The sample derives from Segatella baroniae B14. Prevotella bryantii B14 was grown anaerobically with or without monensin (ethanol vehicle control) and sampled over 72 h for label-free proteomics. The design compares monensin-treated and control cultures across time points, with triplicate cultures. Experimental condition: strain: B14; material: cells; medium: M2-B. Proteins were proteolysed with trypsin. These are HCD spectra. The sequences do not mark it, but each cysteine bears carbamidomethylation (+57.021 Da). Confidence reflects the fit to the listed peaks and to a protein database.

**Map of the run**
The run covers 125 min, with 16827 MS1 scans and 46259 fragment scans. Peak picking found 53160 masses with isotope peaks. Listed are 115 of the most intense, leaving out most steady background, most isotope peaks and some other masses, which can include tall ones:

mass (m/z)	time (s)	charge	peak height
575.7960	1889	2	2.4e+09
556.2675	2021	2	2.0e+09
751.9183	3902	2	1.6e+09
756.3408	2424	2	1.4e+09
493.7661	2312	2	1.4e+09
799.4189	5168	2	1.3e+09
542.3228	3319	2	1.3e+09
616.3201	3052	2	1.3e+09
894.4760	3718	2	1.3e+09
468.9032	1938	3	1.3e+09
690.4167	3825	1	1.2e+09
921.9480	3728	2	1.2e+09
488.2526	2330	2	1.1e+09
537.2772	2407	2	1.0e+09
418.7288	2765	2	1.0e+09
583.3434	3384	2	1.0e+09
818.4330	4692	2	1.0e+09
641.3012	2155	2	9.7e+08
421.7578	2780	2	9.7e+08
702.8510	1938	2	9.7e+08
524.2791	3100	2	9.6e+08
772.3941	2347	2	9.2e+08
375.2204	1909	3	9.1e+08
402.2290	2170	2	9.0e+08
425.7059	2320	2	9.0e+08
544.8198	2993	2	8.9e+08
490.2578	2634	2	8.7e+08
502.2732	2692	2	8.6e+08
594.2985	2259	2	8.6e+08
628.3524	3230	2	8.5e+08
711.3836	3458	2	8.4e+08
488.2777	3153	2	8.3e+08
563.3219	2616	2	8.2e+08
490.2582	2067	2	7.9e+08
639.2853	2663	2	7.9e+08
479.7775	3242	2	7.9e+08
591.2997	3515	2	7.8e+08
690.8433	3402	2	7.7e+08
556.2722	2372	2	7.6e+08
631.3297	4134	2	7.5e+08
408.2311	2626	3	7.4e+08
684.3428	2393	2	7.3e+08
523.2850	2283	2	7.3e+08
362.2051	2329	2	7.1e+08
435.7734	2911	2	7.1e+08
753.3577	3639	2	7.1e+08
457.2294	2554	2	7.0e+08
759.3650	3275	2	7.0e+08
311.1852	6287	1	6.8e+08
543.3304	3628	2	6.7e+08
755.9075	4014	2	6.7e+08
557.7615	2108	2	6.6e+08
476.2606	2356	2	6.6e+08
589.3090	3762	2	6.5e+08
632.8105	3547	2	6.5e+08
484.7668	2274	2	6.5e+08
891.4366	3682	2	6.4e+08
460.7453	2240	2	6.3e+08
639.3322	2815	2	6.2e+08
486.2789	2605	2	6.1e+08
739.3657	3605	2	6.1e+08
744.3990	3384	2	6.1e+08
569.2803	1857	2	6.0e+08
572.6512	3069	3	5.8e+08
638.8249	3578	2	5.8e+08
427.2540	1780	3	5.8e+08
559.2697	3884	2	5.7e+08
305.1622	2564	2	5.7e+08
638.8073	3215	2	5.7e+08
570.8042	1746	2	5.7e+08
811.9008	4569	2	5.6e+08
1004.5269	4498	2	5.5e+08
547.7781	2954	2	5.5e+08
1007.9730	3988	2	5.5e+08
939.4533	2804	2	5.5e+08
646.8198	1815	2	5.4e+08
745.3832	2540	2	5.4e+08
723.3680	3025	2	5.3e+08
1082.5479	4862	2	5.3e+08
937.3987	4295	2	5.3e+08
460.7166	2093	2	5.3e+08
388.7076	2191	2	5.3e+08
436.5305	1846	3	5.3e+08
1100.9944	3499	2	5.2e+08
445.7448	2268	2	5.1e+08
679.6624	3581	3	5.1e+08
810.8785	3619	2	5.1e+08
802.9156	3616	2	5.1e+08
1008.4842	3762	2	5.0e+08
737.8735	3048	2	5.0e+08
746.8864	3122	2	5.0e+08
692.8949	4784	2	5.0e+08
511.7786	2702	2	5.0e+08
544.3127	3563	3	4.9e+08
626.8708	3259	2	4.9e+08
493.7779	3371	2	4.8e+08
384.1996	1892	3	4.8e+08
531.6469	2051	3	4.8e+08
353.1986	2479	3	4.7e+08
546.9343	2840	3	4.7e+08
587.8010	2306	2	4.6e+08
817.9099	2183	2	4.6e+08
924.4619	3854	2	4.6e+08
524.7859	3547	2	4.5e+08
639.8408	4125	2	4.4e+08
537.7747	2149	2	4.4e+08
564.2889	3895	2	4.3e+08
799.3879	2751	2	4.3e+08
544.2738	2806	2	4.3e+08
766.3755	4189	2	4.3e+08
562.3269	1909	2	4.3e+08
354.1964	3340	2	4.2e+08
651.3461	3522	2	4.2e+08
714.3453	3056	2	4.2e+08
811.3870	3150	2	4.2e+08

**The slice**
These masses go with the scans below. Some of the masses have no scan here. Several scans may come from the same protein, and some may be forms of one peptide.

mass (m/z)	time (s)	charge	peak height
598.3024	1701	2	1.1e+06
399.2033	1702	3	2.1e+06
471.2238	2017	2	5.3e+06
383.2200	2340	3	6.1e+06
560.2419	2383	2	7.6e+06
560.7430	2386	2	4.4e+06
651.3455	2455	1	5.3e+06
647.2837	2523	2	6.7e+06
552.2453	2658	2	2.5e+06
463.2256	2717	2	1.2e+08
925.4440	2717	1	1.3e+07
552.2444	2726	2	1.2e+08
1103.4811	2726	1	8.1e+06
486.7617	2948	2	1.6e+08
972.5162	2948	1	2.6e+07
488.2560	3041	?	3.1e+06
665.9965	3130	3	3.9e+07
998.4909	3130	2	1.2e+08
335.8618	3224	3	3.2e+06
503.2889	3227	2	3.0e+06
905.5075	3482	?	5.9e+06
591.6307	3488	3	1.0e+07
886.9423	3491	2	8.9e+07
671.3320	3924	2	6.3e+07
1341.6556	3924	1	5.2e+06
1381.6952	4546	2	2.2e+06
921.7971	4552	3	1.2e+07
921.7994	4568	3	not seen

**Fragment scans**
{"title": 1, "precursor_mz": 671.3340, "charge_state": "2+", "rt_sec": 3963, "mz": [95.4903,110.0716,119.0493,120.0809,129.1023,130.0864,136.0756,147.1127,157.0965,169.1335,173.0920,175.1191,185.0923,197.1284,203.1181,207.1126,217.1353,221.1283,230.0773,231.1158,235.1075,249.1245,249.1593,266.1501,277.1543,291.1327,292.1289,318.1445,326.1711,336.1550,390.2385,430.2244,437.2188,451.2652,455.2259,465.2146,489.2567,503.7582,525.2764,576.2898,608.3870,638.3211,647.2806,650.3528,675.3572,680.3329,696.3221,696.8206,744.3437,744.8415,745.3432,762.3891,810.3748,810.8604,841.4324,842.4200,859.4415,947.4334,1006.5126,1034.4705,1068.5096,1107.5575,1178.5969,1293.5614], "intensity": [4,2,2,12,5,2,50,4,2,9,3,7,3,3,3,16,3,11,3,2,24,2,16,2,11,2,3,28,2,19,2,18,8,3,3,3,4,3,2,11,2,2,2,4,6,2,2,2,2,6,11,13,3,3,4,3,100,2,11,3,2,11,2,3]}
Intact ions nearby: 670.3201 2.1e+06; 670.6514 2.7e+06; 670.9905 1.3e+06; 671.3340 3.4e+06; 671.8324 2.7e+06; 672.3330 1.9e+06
Peptide matches:
1. YATFPSVSGAWR (99%)
Source protein: TonB-dependent receptor (PBR_0283, D8DV04, Segatella baroniae)
Fragment matches:
mz,ion
120.0809,immonium F
136.0756,immonium Y
157.0965,internal PS-CO
173.0920,internal AT
175.1191,y1
185.0923,internal PS
207.1126,a2
221.1283,internal TF-CO
235.1075,b2
249.1245,internal TF
318.1445,b3-H2O
336.1550,b3
430.2244,y8 2+
465.2146,b4-H2O
489.2567,y4
503.7582,y9 2+
576.2898,y5
675.3572,y6
762.3891,y7
841.4324,y8-H2O
842.4200,y8-NH3
859.4415,y8
1006.5126,y9
1107.5575,y10
1178.5969,y11

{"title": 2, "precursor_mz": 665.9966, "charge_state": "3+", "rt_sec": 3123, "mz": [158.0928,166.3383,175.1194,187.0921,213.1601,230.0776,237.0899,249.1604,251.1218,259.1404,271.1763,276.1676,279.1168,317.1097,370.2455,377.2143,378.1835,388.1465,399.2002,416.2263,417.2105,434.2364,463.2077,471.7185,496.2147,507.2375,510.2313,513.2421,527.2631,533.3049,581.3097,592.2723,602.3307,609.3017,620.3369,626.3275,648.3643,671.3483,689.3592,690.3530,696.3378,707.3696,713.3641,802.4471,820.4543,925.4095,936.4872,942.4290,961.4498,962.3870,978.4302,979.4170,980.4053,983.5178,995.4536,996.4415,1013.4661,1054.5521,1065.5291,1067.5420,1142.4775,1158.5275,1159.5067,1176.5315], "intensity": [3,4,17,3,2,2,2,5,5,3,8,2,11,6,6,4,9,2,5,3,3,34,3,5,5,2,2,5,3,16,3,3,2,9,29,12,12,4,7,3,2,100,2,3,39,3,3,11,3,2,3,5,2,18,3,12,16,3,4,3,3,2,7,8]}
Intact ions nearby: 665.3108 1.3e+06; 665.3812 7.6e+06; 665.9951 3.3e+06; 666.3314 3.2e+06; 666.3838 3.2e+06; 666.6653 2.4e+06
Peptide matches:
1. VGNQNISNDAYISSVGTTR (99%)
Source protein: TonB-dependent receptor (PBR_0283, D8DV04, Segatella baroniae)
Fragment matches:
mz,ion
158.0928,y1-NH3
175.1194,y1
230.0776,internal ND
259.1404,y2-NH3
276.1676,y2
317.1097,internal SND
377.2143,y3
388.1465,internal SNDA
399.2002,b4
416.2263,y4-H2O
417.2105,y4-NH3
434.2364,y4
496.2147,b5-NH3
513.2421,b5
533.3049,y5
602.3307,y6-H2O
609.3017,b6-NH3
620.3369,y6
626.3275,b6
689.3592,y7-H2O
696.3378,b7-NH3
707.3696,y7
713.3641,b7
802.4471,y8-H2O
820.4543,y8
925.4095,b9-NH3
942.4290,b9
983.5178,y9
995.4536,b10-H2O
996.4415,b10-NH3
1013.4661,b10
1054.5521,y10
1158.5275,b11-H2O
1159.5067,b11-NH3
1176.5315,b11

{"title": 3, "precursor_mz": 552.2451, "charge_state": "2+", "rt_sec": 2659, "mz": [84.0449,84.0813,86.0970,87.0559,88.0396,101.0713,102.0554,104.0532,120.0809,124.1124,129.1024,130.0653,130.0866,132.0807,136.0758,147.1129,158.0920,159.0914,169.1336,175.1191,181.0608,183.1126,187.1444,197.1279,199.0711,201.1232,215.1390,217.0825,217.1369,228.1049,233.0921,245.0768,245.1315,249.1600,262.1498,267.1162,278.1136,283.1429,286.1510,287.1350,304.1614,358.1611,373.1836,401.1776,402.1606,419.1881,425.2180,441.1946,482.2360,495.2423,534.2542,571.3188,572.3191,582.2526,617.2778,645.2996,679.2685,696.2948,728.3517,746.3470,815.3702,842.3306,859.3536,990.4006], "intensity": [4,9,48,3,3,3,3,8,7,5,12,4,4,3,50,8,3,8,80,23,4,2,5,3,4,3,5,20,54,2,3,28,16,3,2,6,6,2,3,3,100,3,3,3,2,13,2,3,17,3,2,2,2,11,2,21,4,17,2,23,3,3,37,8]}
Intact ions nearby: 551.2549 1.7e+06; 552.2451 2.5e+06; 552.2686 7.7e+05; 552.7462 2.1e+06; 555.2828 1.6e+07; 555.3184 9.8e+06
Peptide matches:
1. LMYNYDER (99%)
Source protein: TonB-dependent receptor (PBR_0283, D8DV04, Segatella baroniae)
Fragment matches:
mz,ion
84.0449,immonium E-H2O
86.0970,immonium L/I
87.0559,immonium N
88.0396,immonium D
102.0554,immonium E
104.0532,immonium M
136.0758,immonium Y
158.0920,y1-NH3
175.1191,y1
217.0825,internal DE-CO
217.1369,a2
245.0768,internal DE
245.1315,b2
278.1136,internal YN
286.1510,y2-H2O
287.1350,y2-NH3
304.1614,y2
401.1776,y3-H2O
402.1606,y3-NH3
419.1881,y3
582.2526,y4
679.2685,y5-NH3
696.2948,y5
842.3306,y6-NH3
859.3536,y6
990.4006,y7

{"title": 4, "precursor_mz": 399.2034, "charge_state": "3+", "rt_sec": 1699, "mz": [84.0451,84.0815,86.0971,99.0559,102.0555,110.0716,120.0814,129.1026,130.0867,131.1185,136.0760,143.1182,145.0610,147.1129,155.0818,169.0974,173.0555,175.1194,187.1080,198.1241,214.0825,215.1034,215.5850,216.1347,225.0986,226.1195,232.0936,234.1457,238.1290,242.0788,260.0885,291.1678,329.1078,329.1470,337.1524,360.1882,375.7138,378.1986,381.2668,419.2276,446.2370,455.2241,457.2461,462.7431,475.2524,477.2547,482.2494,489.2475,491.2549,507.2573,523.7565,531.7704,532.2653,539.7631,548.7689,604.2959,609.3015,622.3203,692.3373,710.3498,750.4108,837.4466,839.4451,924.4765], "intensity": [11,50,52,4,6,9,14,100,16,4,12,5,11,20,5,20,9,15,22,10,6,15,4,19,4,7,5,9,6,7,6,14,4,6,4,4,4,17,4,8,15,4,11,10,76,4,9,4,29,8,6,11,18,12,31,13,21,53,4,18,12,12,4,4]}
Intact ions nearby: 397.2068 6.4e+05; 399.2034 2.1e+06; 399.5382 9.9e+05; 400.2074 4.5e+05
Peptide matches:
1. VDGSSKFPSGSK (99%)
Source protein: TonB-dependent receptor (PBR_0283, D8DV04, Segatella baroniae)
Fragment matches:
mz,ion
84.0815,immonium K-NH3
120.0814,immonium F
129.1026,y1-H2O
130.0867,y1-NH3
145.0610,internal GS
147.1129,y1
173.0555,internal DG
187.1080,a2
214.0825,internal GSS-H2O
215.1034,b2
216.1347,y2-H2O
232.0936,internal GSS
234.1457,y2
238.1290,y5 2+
242.0788,internal DGS-H2O
260.0885,internal DGS
291.1678,y3
329.1470,internal PSGS
360.1882,y4-H2O
375.7138,y7 2+
378.1986,y4
419.2276,y8 2+
457.2461,y5-H2O
462.7431,y9 2+
475.2524,y5
482.2494,y10-H2O 2+
491.2549,y10 2+
539.7631,y11-H2O 2+
548.7689,y11 2+
622.3203,y6
750.4108,y7
837.4466,y8
924.4765,y9

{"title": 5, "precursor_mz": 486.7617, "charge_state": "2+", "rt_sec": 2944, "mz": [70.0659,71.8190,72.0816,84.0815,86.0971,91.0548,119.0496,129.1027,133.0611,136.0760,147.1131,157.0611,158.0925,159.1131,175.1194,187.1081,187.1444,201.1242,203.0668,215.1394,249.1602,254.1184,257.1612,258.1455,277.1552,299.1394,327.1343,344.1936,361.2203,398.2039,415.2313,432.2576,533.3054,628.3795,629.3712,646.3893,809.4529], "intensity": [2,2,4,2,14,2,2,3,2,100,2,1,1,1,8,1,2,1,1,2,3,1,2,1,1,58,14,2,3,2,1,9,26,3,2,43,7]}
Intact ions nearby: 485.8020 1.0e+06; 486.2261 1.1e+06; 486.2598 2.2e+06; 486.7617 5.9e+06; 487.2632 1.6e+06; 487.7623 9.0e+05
Peptide matches:
1. YYLTASVR (99%)
Source protein: TonB-dependent receptor (PBR_0283, D8DV04, Segatella baroniae)
Fragment matches:
mz,ion
72.0816,immonium V
86.0971,immonium L/I
136.0760,immonium Y
158.0925,y1-NH3
159.1131,internal SV-CO
175.1194,y1
187.1081,internal SV
187.1444,internal LT-CO
215.1394,internal LT
249.1602,internal YL-CO
257.1612,y2-NH3
258.1455,internal ASV
277.1552,internal YL
299.1394,a2
327.1343,b2
344.1936,y3-NH3
361.2203,y3
415.2313,y4-NH3
432.2576,y4
533.3054,y5
628.3795,y6-H2O
646.3893,y6
809.4529,y7

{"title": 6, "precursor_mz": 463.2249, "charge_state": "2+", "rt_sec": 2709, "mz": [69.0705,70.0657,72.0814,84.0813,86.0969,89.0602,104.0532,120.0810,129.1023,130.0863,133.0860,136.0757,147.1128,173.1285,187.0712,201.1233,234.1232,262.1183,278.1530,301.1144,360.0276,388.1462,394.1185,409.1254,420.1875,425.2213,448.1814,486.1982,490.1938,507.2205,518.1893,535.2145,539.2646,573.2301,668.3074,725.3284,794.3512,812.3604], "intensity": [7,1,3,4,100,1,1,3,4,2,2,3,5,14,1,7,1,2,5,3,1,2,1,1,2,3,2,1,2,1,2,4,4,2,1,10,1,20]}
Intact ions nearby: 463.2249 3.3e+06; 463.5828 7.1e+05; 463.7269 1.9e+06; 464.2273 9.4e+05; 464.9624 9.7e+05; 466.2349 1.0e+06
Peptide matches:
1. ISGENFMK (99%)
Source protein: TonB-dependent receptor (PBR_0283, D8DV04, Segatella baroniae)
Fragment matches:
mz,ion
84.0813,immonium K-NH3
86.0969,immonium L/I
104.0532,immonium M
120.0810,immonium F
129.1023,y1-H2O
130.0863,y1-NH3
147.1128,y1
173.1285,a2
187.0712,internal GE
201.1233,b2
234.1232,internal NF-CO
262.1183,internal NF
278.1530,y2
301.1144,internal GEN
388.1462,internal SGEN
425.2213,y3
448.1814,internal GENF
539.2646,y4
668.3074,y5
725.3284,y6
794.3512,y7-H2O
812.3604,y7

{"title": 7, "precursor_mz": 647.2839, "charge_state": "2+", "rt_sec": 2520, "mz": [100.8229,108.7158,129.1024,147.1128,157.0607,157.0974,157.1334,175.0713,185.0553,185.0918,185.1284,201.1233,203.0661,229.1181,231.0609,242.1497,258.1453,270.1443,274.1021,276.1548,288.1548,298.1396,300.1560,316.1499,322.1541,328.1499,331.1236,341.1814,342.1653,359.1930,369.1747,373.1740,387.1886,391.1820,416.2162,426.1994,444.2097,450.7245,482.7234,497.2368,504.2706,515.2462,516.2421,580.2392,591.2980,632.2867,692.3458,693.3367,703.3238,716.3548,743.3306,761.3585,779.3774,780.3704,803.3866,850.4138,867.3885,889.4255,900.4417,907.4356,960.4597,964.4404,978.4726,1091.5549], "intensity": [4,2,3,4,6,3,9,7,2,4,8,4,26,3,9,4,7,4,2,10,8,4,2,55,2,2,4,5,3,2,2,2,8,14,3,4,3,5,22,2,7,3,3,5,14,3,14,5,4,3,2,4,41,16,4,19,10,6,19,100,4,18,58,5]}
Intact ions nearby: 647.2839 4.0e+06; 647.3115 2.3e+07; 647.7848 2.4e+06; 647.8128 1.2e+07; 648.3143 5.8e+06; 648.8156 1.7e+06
Peptide matches:
1. DDVPSSIEEM[+15.9949]R (99%)
Source protein: TonB-dependent receptor (PBR_0283, D8DV04, Segatella baroniae)
Fragment matches:
mz,ion
203.0661,a2
231.0609,b2
322.1541,y2
450.7245,y8-CH4SO 2+
482.7234,y8 2+
516.2421,y4-CH4SO
580.2392,y4
716.3548,y6-CH4SO
803.3866,y7-CH4SO
867.3885,y7
900.4417,y8-CH4SO
964.4404,y8
Another precursor seems to contribute: SDLAGASTSLDEK [z=2] - y1 147.1128, y2 276.1548, b3 316.1499, b4 387.1886, y3 391.1820, b5 444.2097, b6 515.2462, y5 591.2980, y6 692.3458, b8 703.3238, y7 779.3774, y8 850.4138, y9 907.4356, y10 978.4726, y11 1091.5549

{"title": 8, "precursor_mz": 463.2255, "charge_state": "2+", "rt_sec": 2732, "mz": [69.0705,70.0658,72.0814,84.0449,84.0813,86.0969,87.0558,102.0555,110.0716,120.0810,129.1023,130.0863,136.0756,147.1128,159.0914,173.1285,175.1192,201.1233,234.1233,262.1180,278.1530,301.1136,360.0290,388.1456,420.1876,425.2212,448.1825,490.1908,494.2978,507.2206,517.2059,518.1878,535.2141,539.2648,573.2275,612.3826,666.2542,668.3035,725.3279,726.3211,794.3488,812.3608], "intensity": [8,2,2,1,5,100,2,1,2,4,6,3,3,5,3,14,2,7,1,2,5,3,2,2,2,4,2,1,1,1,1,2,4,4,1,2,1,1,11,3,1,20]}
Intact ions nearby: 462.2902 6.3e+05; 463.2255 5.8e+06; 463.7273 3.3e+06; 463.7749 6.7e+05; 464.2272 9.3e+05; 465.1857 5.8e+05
The same precursor as scan 6 and at about the same time. The peaks in common include scan 6's b2, y1, y2, y3, y4, y5, y6 and y7.
Peptide matches:
1. ISGENFMK (99%)
Source protein: TonB-dependent receptor (PBR_0283, D8DV04, Segatella baroniae)
Fragment matches:
mz,ion
84.0449,immonium E-H2O
84.0813,immonium K-NH3
86.0969,immonium L/I
87.0558,immonium N
102.0555,immonium E
120.0810,immonium F
129.1023,y1-H2O
130.0863,y1-NH3
147.1128,y1
173.1285,a2
201.1233,b2
234.1233,internal NF-CO
262.1180,internal NF
278.1530,y2
301.1136,internal GEN
388.1456,internal SGEN
425.2212,y3
448.1825,internal GENF
539.2648,y4
668.3035,y5
725.3279,y6
794.3488,y7-H2O
812.3608,y7

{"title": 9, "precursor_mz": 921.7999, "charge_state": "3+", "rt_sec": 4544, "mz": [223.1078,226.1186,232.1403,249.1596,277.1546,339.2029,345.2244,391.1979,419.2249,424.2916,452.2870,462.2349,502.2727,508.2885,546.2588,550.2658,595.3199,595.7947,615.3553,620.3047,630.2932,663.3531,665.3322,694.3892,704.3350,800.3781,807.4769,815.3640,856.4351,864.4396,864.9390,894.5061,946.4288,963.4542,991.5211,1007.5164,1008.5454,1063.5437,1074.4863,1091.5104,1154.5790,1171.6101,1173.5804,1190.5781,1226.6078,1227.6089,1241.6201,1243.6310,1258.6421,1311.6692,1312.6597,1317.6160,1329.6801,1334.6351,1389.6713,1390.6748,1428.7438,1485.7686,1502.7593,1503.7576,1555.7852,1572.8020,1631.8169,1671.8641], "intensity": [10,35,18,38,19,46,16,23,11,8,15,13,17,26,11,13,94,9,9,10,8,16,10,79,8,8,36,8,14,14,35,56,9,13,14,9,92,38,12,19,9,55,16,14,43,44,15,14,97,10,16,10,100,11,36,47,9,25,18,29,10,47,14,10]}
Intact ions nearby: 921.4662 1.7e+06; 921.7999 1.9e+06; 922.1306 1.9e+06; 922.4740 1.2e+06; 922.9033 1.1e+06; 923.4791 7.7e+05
Peptide matches:
1. YINAGTTNQQVSGVASYNSLVSYLGR via the M+1 peak (99%)
Source protein: TonB-dependent receptor (PBR_0283, D8DV04, Segatella baroniae)
Fragment matches:
mz,ion
232.1403,y2
249.1596,a2
277.1546,b2
345.2244,y3
391.1979,b3
462.2349,b4
508.2885,y4
595.3199,y5
620.3047,b6
694.3892,y6
807.4769,y7
894.5061,y8
946.4288,b9-NH3
963.4542,b9
991.5211,y9-NH3
1008.5454,y9
1074.4863,b10-NH3
1091.5104,b10
1154.5790,y10-NH3
1171.6101,y10
1190.5781,b11
1241.6201,y11-NH3
1258.6421,y11
1311.6692,y12-H2O
1312.6597,y12-NH3
1317.6160,b13-NH3
1329.6801,y12
1334.6351,b13
1428.7438,y13
1485.7686,y14
1555.7852,y15-NH3
1572.8020,y15
1671.8641,y16

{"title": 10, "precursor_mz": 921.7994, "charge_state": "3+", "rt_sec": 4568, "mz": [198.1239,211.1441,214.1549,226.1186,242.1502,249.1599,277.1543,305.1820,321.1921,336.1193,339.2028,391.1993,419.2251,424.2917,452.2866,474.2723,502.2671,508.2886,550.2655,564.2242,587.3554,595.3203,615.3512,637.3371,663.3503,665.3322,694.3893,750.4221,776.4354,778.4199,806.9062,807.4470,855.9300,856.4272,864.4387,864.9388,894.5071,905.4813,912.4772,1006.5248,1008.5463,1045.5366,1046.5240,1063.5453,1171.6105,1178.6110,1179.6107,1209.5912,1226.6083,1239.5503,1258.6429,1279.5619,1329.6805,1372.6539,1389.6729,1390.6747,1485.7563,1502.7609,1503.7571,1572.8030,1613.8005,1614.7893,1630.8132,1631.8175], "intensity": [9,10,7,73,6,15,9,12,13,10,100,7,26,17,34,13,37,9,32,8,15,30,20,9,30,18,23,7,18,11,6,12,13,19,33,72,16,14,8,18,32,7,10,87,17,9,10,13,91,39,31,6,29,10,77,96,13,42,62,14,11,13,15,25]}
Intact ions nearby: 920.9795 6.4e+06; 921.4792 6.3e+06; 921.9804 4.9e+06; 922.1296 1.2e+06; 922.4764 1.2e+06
Peptide matches:
1. YINAGTTNQQVSGVASYNSLVSYLGR via the M+1 peak (85%)
2. anything else (15%)
Source protein: TonB-dependent receptor (PBR_0283, D8DV04, Segatella baroniae)
Fragment matches:
mz,ion
249.1599,a2
277.1543,b2
391.1993,b3
508.2886,y4
595.3203,y5
694.3893,y6
894.5071,y8
1008.5463,y9
1171.6105,y10
1258.6429,y11
1329.6805,y12
1572.8030,y15

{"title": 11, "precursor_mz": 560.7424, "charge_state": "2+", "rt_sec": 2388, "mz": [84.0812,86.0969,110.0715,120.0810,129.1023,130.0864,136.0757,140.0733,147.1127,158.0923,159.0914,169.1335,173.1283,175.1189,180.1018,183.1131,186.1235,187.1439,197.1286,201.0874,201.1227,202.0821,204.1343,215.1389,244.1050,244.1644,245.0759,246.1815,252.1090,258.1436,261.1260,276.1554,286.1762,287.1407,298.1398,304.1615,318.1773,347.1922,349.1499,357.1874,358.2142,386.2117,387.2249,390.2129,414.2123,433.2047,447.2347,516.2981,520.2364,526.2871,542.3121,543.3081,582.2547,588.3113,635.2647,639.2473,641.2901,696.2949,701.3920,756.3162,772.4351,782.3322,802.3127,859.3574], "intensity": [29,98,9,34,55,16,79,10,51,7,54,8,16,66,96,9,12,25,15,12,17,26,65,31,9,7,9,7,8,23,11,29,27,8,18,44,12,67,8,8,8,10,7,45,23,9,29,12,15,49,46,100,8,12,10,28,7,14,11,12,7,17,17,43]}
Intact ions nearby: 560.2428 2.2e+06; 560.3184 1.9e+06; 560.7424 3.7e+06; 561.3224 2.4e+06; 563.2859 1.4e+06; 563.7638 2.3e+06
Peptide matches:
1. LM[+15.9949]YNYDER via the M+1 peak (85%)
2. anything else (15%)
Source protein: TonB-dependent receptor (PBR_0283, D8DV04, Segatella baroniae)
Fragment matches:
mz,ion
86.0969,immonium L/I
136.0757,immonium Y
158.0923,y1-NH3
175.1189,y1
197.1286,b2-CH4SO
261.1260,b2
304.1615,y2
582.2547,y4
696.2949,y5
859.3574,y6

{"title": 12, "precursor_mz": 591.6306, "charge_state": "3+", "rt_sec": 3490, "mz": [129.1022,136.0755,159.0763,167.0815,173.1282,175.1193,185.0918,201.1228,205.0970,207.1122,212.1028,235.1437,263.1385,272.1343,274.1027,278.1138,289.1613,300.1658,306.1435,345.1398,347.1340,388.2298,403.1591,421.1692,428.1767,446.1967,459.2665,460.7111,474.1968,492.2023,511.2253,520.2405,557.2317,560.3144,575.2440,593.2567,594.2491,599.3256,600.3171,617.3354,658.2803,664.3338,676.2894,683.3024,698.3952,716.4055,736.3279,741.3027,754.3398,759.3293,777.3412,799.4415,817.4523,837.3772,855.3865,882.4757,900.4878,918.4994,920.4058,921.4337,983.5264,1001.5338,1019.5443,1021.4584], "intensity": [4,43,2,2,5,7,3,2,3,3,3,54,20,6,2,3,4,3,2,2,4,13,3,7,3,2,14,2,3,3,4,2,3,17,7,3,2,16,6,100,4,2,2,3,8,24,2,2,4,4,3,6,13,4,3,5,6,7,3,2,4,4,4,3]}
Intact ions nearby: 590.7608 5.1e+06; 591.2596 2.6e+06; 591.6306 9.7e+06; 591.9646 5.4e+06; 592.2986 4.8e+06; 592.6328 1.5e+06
Peptide matches:
1. YVFGTDATTTVGTAVNR (99%)
Source protein: TonB-dependent receptor (PBR_0283, D8DV04, Segatella baroniae)
Fragment matches:
mz,ion
136.0755,immonium Y
159.0763,internal GT
173.1282,internal TV-CO
175.1193,y1
201.1228,internal TV
205.0970,internal FG
235.1437,a2
263.1385,b2
272.1343,y2-NH3
274.1027,internal GTD
289.1613,y2
300.1658,y6-H2O 2+
306.1435,internal FGT
345.1398,internal GTDA
388.2298,y3
421.1692,internal FGTD
459.2665,y4
560.3144,y5
599.3256,y6-H2O
617.3354,y6
683.3024,b6
698.3952,y7-H2O
716.4055,y7
736.3279,b7-H2O
754.3398,b7
799.4415,y8-H2O
817.4523,y8
837.3772,b8-H2O
855.3865,b8
900.4878,y9-H2O
918.4994,y9
1001.5338,y10-H2O
1019.5443,y10

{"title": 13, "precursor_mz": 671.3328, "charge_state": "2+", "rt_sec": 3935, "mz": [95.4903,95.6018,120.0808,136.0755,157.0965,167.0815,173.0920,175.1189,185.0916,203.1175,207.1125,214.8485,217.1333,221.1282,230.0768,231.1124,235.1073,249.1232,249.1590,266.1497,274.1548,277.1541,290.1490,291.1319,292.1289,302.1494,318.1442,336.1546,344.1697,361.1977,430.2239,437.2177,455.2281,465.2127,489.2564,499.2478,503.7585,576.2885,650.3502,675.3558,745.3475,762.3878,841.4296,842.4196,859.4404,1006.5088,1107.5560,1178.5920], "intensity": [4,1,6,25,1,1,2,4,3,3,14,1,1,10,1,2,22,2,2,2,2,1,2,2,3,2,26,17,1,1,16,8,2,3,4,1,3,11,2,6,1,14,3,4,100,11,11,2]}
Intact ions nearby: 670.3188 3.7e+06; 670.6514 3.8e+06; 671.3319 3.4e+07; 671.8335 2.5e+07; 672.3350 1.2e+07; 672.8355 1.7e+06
The same precursor as scan 1 and at about the same time. Recurring here: scan 1's y6, y7, y8, y8 2+, y9, y9 2+, y10 and y11.
Peptide matches:
1. YATFPSVSGAWR (99%)
Source protein: TonB-dependent receptor (PBR_0283, D8DV04, Segatella baroniae)
Fragment matches:
mz,ion
120.0808,immonium F
136.0755,immonium Y
157.0965,internal PS-CO
167.0815,internal PS-H2O
173.0920,internal AT
175.1189,y1
185.0916,internal PS
207.1125,a2
221.1282,internal TF-CO
231.1124,internal TF-H2O
235.1073,b2
249.1232,internal TF
318.1442,b3-H2O
336.1546,b3
344.1697,y2-NH3
361.1977,y2
430.2239,y8 2+
465.2127,b4-H2O
489.2564,y4
499.2478,internal PSVSGA
503.7585,y9 2+
576.2885,y5
675.3558,y6
762.3878,y7
841.4296,y8-H2O
842.4196,y8-NH3
859.4404,y8
1006.5088,y9
1107.5560,y10
1178.5920,y11

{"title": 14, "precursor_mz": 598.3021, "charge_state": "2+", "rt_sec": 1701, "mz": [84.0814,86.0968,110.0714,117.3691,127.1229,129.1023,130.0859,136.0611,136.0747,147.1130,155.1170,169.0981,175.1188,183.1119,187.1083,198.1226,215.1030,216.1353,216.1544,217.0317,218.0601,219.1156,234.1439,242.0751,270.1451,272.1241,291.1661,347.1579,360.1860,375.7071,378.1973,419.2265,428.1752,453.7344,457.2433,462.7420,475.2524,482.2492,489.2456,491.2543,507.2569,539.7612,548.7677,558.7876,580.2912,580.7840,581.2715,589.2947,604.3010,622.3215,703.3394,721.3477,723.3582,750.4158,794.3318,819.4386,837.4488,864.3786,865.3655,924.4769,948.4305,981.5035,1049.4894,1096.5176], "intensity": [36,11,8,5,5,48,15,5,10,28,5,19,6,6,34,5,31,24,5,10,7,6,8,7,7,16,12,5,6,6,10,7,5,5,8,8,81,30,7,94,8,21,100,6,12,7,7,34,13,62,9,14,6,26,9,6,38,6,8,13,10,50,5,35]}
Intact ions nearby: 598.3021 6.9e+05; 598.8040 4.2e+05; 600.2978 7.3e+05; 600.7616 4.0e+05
The same neutral mass as scan 4, at another charge and at about the same time. The peaks in common include scan 4's y7, y7 2+, y8, y8 2+, y9, y9 2+, y10 2+ and y11 2+.
Peptide matches:
1. VDGSSKFPSGSK (99%)
Source protein: TonB-dependent receptor (PBR_0283, D8DV04, Segatella baroniae)
Fragment matches:
mz,ion
84.0814,immonium K-NH3
129.1023,y1-H2O
130.0859,y1-NH3
147.1130,y1
187.1083,a2
215.1030,b2
216.1353,y2-H2O
234.1439,y2
272.1241,b3
291.1661,y3
360.1860,y4-H2O
375.7071,y7 2+
378.1973,y4
419.2265,y8 2+
428.1752,b5-H2O
453.7344,y9-H2O 2+
457.2433,y5-H2O
462.7420,y9 2+
475.2524,y5
482.2492,y10-H2O 2+
491.2543,y10 2+
539.7612,y11-H2O 2+
548.7677,y11 2+
589.2947,precursor-H2O 2+
604.3010,y6-H2O
622.3215,y6
703.3394,b7-H2O
721.3477,b7
750.4158,y7
819.4386,y8-H2O
837.4488,y8
924.4769,y9
981.5035,y10
1049.4894,b11
1096.5176,y11

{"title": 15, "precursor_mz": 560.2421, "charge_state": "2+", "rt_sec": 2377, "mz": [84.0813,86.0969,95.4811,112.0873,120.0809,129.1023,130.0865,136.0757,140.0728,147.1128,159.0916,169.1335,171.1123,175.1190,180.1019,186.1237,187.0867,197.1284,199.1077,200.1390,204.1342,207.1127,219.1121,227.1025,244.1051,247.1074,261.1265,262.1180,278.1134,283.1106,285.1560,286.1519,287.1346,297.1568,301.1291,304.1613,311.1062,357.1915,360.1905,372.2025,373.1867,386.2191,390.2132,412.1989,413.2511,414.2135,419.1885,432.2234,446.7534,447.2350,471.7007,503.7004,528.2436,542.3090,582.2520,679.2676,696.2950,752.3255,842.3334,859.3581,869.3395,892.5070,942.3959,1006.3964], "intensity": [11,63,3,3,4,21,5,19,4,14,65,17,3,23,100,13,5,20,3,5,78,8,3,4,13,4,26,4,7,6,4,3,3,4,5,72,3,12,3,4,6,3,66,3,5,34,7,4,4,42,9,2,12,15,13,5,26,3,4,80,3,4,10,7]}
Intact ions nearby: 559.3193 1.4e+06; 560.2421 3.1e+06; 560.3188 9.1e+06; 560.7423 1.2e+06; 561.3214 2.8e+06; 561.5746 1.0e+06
Compared with scan 3, this peptide measures about 15.99 Da heavier. The peaks in common include that scan's y1, y2, y3, y4, y5 and y6. Moved by the same mass: that scan's b2 to 261.1265, y7 to 1006.3964.
Peptide matches:
1. LM[+15.9949]YNYDER (99%)
Source protein: TonB-dependent receptor (PBR_0283, D8DV04, Segatella baroniae)
Fragment matches:
mz,ion
86.0969,immonium L/I
112.0873,immonium R-NH3
136.0757,immonium Y
175.1190,y1
197.1284,b2-CH4SO
261.1265,b2
286.1519,y2-H2O
287.1346,y2-NH3
304.1613,y2
360.1905,b3-CH4SO
419.1885,y3
471.7007,y7-CH4SO 2+
503.7004,y7 2+
528.2436,precursor-CH4SO 2+
582.2520,y4
679.2676,y5-NH3
696.2950,y5
752.3255,b6-CH4SO
842.3334,y6-NH3
859.3581,y6
942.3959,y7-CH4SO
1006.3964,y7

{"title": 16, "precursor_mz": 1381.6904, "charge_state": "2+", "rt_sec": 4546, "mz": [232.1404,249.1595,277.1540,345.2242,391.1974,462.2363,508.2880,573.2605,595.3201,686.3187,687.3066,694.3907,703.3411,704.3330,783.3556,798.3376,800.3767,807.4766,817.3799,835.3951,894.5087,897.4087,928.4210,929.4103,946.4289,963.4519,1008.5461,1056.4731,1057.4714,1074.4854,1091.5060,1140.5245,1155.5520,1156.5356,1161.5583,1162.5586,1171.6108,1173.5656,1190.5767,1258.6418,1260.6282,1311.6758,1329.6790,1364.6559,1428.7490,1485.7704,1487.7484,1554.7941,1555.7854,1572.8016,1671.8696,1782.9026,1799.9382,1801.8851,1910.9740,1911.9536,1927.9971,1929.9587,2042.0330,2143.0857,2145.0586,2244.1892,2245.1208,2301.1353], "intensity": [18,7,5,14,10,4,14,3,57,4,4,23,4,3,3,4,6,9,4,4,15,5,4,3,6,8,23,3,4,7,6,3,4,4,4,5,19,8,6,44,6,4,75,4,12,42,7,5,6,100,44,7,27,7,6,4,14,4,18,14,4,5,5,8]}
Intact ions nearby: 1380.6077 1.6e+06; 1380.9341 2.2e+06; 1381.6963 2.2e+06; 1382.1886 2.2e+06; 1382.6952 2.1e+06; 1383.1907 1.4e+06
Peptide matches:
1. YINAGTTNQQVSGVASYNSLVSYLGR (99%)
Source protein: TonB-dependent receptor (PBR_0283, D8DV04, Segatella baroniae)
Fragment matches:
mz,ion
232.1404,y2
249.1595,a2
277.1540,b2
345.2242,y3
391.1974,b3
462.2363,b4
508.2880,y4
595.3201,y5
694.3907,y6
703.3411,b7-H2O
807.4766,y7
817.3799,b8-H2O
835.3951,b8
894.5087,y8
946.4289,b9-NH3
963.4519,b9
1008.5461,y9
1074.4854,b10-NH3
1091.5060,b10
1171.6108,y10
1190.5767,b11
1258.6418,y11
1311.6758,y12-H2O
1329.6790,y12
1428.7490,y13
1485.7704,y14
1554.7941,y15-H2O
1555.7854,y15-NH3
1572.8016,y15
1671.8696,y16
1782.9026,y17-NH3
1799.9382,y17
1910.9740,y18-NH3
1927.9971,y18
2042.0330,y19
2143.0857,y20
2301.1353,y22

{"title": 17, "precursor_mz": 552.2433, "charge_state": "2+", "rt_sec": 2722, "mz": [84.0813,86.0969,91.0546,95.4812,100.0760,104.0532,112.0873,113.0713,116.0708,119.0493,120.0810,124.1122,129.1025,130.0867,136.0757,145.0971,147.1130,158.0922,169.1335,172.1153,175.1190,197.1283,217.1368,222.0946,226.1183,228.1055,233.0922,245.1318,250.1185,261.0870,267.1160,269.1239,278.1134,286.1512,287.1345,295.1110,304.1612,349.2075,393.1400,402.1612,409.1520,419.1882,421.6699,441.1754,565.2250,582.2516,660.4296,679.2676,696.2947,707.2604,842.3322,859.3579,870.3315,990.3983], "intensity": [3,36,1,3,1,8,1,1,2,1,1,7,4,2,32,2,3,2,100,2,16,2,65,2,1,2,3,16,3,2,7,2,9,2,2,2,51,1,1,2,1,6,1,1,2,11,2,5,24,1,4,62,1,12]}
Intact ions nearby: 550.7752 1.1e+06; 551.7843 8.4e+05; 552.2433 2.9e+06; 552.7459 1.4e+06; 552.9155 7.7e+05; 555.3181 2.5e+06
The same precursor as scan 3. Shared peaks include that scan's b2, y1, y2, y3, y4, y5, y6 and y7.
Peptide matches:
1. LMYNYDER (99%)
Source protein: TonB-dependent receptor (PBR_0283, D8DV04, Segatella baroniae)
Fragment matches:
mz,ion
86.0969,immonium L/I
104.0532,immonium M
112.0873,immonium R-NH3
136.0757,immonium Y
158.0922,y1-NH3
175.1190,y1
217.1368,a2
245.1318,b2
250.1185,internal YN-CO
267.1160,internal MY-CO
278.1134,internal YN
286.1512,y2-H2O
287.1345,y2-NH3
295.1110,internal MY
304.1612,y2
393.1400,internal NYD
402.1612,y3-NH3
409.1520,internal MYN
419.1882,y3
421.6699,y6-NH3 2+
441.1754,internal YNY
565.2250,y4-NH3
582.2516,y4
679.2676,y5-NH3
696.2947,y5
842.3322,y6-NH3
859.3579,y6
990.3983,y7

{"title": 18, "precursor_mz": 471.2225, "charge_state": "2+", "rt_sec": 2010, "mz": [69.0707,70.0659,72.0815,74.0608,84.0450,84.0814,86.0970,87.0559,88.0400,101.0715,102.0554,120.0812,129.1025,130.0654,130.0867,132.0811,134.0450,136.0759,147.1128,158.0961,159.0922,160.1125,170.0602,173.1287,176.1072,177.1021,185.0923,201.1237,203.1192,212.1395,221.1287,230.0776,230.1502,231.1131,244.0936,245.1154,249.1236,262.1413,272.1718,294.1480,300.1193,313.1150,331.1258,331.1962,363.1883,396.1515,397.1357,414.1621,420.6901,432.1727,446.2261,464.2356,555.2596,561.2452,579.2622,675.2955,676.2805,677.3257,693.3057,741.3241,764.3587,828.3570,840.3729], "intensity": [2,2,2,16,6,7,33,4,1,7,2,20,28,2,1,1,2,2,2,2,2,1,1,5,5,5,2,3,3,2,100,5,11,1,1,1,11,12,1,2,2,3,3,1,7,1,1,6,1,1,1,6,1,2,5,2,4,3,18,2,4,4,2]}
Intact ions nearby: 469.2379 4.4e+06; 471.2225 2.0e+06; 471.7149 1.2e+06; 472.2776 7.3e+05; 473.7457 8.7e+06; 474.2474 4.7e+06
Compared with scan 8, the neutral mass is about 15.99 Da heavier. The peaks in common include scan 8's b2 and y1. Shifted by that mass: scan 8's y2 to 294.1480, y4 to 555.2596, y6 to 741.3241, y7 to 828.3570.
Peptide matches:
1. ISGENFM[+15.9949]K (99%)
Source protein: TonB-dependent receptor (PBR_0283, D8DV04, Segatella baroniae)
Fragment matches:
mz,ion
84.0450,immonium E-H2O
84.0814,immonium K-NH3
86.0970,immonium L/I
87.0559,immonium N
102.0554,immonium E
120.0812,immonium F
129.1025,y1-H2O
130.0867,y1-NH3
147.1128,y1
173.1287,a2
201.1237,b2
230.1502,a3
294.1480,y2
555.2596,y4
677.3257,y6-CH4SO
741.3241,y6
764.3587,y7-CH4SO
828.3570,y7

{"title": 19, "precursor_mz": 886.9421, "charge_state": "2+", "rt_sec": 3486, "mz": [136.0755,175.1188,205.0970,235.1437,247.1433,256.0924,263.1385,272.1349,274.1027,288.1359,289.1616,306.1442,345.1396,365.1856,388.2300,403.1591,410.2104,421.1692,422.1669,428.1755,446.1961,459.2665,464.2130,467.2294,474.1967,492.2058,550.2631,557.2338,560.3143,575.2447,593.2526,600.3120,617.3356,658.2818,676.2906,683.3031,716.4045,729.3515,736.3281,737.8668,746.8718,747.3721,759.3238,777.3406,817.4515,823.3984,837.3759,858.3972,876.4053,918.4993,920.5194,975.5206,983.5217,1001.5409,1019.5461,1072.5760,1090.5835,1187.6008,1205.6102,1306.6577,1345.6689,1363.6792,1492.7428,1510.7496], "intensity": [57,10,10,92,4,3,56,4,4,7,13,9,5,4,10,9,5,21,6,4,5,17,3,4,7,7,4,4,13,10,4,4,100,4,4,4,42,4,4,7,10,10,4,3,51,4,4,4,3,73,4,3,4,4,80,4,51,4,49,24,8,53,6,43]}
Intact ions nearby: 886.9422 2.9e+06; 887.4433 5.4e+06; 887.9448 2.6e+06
Same neutral mass as scan 12, at another charge and at about the same time. Recurring here: scan 12's y3, y4, y5, y6, y7, y8, y9 and y10.
Peptide matches:
1. YVFGTDATTTVGTAVNR (99%)
Source protein: TonB-dependent receptor (PBR_0283, D8DV04, Segatella baroniae)
Fragment matches:
mz,ion
136.0755,immonium Y
175.1188,y1
205.0970,internal FG
235.1437,a2
247.1433,internal VF
256.0924,internal GTD-H2O
263.1385,b2
272.1349,y2-NH3
274.1027,internal GTD
288.1359,internal FGT-H2O
289.1616,y2
306.1442,internal FGT
345.1396,internal GTDA
388.2300,y3
410.2104,b3
421.1692,internal FGTD
459.2665,y4
467.2294,b4
550.2631,b5-H2O
560.3143,y5
600.3120,y6-NH3
617.3356,y6
683.3031,b6
716.4045,y7
736.3281,b7-H2O
746.8718,y15-H2O 2+
747.3721,y15-H2O 2+ M+1
817.4515,y8
837.3759,b8-H2O
918.4993,y9
1001.5409,y10-H2O
1019.5461,y10
1072.5760,y11-H2O
1090.5835,y11
1187.6008,y12-H2O
1205.6102,y12
1306.6577,y13
1345.6689,y14-H2O
1363.6792,y14
1492.7428,y15-H2O
1510.7496,y15

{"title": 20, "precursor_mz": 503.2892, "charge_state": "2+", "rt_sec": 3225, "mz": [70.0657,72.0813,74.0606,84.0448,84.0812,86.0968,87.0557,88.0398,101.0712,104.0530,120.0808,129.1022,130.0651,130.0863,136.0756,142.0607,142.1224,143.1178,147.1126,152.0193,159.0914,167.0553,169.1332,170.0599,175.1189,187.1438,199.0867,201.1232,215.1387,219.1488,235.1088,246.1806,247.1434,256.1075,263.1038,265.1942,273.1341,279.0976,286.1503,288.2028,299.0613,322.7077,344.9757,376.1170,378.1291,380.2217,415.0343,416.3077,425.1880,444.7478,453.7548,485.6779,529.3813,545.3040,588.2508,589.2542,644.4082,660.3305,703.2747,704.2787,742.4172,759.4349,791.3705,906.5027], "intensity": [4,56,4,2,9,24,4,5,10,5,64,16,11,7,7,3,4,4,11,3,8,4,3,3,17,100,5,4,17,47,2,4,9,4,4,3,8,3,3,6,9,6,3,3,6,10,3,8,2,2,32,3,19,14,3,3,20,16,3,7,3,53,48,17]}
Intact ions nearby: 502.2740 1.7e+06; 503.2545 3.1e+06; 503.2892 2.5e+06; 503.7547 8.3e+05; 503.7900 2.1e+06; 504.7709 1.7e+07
Peptide matches:
1. VFDDLKLR (99%)
Source protein: TonB-dependent receptor (PBR_0283, D8DV04, Segatella baroniae)
Fragment matches:
mz,ion
72.0813,immonium V
84.0812,immonium K-NH3
86.0968,immonium L/I
88.0398,immonium D
120.0808,immonium F
175.1189,y1
219.1488,a2
235.1088,internal FD-CO
247.1434,b2
263.1038,internal FD
265.1942,y4 2+
288.2028,y2
322.7077,y5 2+
378.1291,internal FDD
380.2217,y6 2+
444.7478,y7-H2O 2+
453.7548,y7 2+
529.3813,y4
644.4082,y5
759.4349,y6
906.5027,y7

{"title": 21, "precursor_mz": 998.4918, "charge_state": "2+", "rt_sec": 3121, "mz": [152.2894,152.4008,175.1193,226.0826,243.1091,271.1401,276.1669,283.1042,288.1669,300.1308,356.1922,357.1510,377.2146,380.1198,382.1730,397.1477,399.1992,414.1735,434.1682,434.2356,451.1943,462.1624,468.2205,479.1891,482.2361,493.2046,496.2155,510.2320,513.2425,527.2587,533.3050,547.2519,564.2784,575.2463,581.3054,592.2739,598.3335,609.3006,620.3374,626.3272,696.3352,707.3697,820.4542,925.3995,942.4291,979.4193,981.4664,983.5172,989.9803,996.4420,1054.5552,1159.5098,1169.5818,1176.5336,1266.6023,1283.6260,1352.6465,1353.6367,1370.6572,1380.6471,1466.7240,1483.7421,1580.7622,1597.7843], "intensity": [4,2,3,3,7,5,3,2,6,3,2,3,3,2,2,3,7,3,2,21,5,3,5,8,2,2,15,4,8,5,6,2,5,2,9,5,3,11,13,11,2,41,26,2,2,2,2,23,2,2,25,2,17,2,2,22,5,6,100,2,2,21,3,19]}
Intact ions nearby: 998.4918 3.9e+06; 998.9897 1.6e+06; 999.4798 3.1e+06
The same neutral mass as scan 2, in a different charge state and at about the same time. Shared peaks include that scan's y3, y4, y5, y6, y7, y8, y9 and y10.
Peptide matches:
1. VGNQNISNDAYISSVGTTR (99%)
Source protein: TonB-dependent receptor (PBR_0283, D8DV04, Segatella baroniae)
Fragment matches:
mz,ion
175.1193,y1
243.1091,internal NQ
271.1401,b3
276.1669,y2
300.1308,internal GNQ
356.1922,internal QNI
357.1510,internal NQN
377.2146,y3
382.1730,b4-NH3
399.1992,b4
414.1735,internal GNQN
434.2356,y4
496.2155,b5-NH3
513.2425,b5
533.3050,y5
598.3335,a6
609.3006,b6-NH3
620.3374,y6
626.3272,b6
696.3352,b7-NH3
707.3697,y7
820.4542,y8
925.3995,b9-NH3
942.4291,b9
983.5172,y9
989.9803,precursor-NH3 2+
996.4420,b10-NH3
1054.5552,y10
1159.5098,b11-NH3
1169.5818,y11
1176.5336,b11
1266.6023,y12-NH3
1283.6260,y12
1352.6465,y13-H2O
1353.6367,y13-NH3
1370.6572,y13
1466.7240,y14-NH3
1483.7421,y14
1580.7622,y15-NH3
1597.7843,y15

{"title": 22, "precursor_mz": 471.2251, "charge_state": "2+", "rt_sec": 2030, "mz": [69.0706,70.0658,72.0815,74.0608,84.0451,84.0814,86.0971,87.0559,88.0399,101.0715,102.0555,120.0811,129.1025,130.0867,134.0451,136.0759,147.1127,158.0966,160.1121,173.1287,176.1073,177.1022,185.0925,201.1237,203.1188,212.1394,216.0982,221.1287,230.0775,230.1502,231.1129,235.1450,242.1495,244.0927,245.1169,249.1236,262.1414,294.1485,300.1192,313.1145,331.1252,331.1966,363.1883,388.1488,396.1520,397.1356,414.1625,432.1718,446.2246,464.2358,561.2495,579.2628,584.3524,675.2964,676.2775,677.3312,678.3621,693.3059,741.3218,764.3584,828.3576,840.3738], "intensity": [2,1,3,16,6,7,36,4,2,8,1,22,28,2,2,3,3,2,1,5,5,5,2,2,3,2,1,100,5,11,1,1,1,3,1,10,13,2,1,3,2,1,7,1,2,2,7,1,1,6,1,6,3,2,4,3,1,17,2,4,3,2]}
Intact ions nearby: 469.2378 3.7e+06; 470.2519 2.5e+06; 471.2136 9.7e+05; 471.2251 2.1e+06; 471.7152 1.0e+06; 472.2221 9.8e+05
Same precursor as scan 18 and at about the same time. The peaks in common include that scan's b2, y1, y2, y6 and y7.
Peptide matches:
1. ISGENFM[+15.9949]K (95%)
Source protein: TonB-dependent receptor (PBR_0283, D8DV04, Segatella baroniae)
Fragment matches:
mz,ion
84.0451,immonium E-H2O
84.0814,immonium K-NH3
86.0971,immonium L/I
87.0559,immonium N
102.0555,immonium E
120.0811,immonium F
129.1025,y1-H2O
130.0867,y1-NH3
147.1127,y1
173.1287,a2
201.1237,b2
230.1502,a3
294.1485,y2
388.1488,internal SGEN
741.3218,y6
764.3584,y7-CH4SO
828.3576,y7

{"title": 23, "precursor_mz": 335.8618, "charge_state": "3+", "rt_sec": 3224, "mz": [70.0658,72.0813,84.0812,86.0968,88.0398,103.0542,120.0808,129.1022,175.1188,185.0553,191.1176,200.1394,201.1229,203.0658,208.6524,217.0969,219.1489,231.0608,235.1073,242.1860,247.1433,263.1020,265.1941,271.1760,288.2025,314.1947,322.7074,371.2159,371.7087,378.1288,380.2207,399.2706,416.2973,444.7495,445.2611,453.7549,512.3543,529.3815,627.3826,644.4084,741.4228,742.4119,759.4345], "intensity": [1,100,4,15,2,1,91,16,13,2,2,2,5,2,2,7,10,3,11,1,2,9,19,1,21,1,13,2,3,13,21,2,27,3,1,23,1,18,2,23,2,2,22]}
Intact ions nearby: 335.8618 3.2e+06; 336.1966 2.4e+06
The same neutral mass as scan 20, at another charge and at about the same time. The peaks in common include scan 20's y2, y4, y4 2+, y5, y5 2+, y6, y6 2+ and y7 2+.
Peptide matches:
1. VFDDLKLR (99%)
Source protein: TonB-dependent receptor (PBR_0283, D8DV04, Segatella baroniae)
Fragment matches:
mz,ion
72.0813,immonium V
84.0812,immonium K-NH3
86.0968,immonium L/I
88.0398,immonium D
120.0808,immonium F
175.1188,y1
200.1394,y3-NH3 2+
203.0658,internal DD-CO
208.6524,y3 2+
219.1489,a2
231.0608,internal DD
235.1073,internal FD-CO
242.1860,internal LK
247.1433,b2
263.1020,internal FD
265.1941,y4 2+
271.1760,y2-NH3
288.2025,y2
314.1947,y5-NH3 2+
322.7074,y5 2+
371.2159,y6-H2O 2+
371.7087,y6-NH3 2+
378.1288,internal FDD
380.2207,y6 2+
399.2706,y3-NH3
416.2973,y3
444.7495,y7-H2O 2+
453.7549,y7 2+
512.3543,y4-NH3
529.3815,y4
627.3826,y5-NH3
644.4084,y5
741.4228,y6-H2O
742.4119,y6-NH3
759.4345,y6

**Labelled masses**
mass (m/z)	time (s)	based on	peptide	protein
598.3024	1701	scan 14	VDGSSKFPSGSK	TonB-dependent receptor (D8DV04)
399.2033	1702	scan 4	VDGSSKFPSGSK	TonB-dependent receptor (D8DV04)
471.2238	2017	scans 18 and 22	ISGENFM[+15.9949]K	TonB-dependent receptor (D8DV04)
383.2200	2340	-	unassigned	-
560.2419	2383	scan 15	LM[+15.9949]YNYDER	TonB-dependent receptor (D8DV04)
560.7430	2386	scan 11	LM[+15.9949]YNYDER via the M+1 peak	TonB-dependent receptor (D8DV04)
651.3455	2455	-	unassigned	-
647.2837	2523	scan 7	DDVPSSIEEM[+15.9949]R	TonB-dependent receptor (D8DV04)
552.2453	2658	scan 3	LMYNYDER	TonB-dependent receptor (D8DV04)
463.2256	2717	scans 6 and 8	ISGENFMK	TonB-dependent receptor (D8DV04)
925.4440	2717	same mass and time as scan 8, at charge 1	ISGENFMK	TonB-dependent receptor (D8DV04)
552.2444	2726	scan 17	LMYNYDER	TonB-dependent receptor (D8DV04)
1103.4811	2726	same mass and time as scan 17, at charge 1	LMYNYDER	TonB-dependent receptor (D8DV04)
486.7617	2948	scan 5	YYLTASVR	TonB-dependent receptor (D8DV04)
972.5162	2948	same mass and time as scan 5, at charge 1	YYLTASVR	TonB-dependent receptor (D8DV04)
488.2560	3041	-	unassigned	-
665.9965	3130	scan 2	VGNQNISNDAYISSVGTTR	TonB-dependent receptor (D8DV04)
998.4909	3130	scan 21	VGNQNISNDAYISSVGTTR	TonB-dependent receptor (D8DV04)
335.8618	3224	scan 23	VFDDLKLR	TonB-dependent receptor (D8DV04)
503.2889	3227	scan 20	VFDDLKLR	TonB-dependent receptor (D8DV04)
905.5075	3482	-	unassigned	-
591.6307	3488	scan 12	YVFGTDATTTVGTAVNR	TonB-dependent receptor (D8DV04)
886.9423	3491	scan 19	YVFGTDATTTVGTAVNR	TonB-dependent receptor (D8DV04)
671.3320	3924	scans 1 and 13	YATFPSVSGAWR	TonB-dependent receptor (D8DV04)
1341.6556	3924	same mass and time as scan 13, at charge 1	YATFPSVSGAWR	TonB-dependent receptor (D8DV04)
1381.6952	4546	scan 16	YINAGTTNQQVSGVASYNSLVSYLGR	TonB-dependent receptor (D8DV04)
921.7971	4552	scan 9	YINAGTTNQQVSGVASYNSLVSYLGR via the M+1 peak	TonB-dependent receptor (D8DV04)
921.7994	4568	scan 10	YINAGTTNQQVSGVASYNSLVSYLGR via the M+1 peak	TonB-dependent receptor (D8DV04)

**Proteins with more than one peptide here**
- Scans 1, 2, 3, 4, 5, 6, 7, 8, 9, 10, 11, 12, 13, 14, 15, 16, 17, 18, 19, 20, 21, 22 and 23: 10 peptides of TonB-dependent receptor (PBR_0283, D8DV04, Segatella baroniae). These scans cover residues 523-607, 611-618 and 624-659 of its 1168 residues.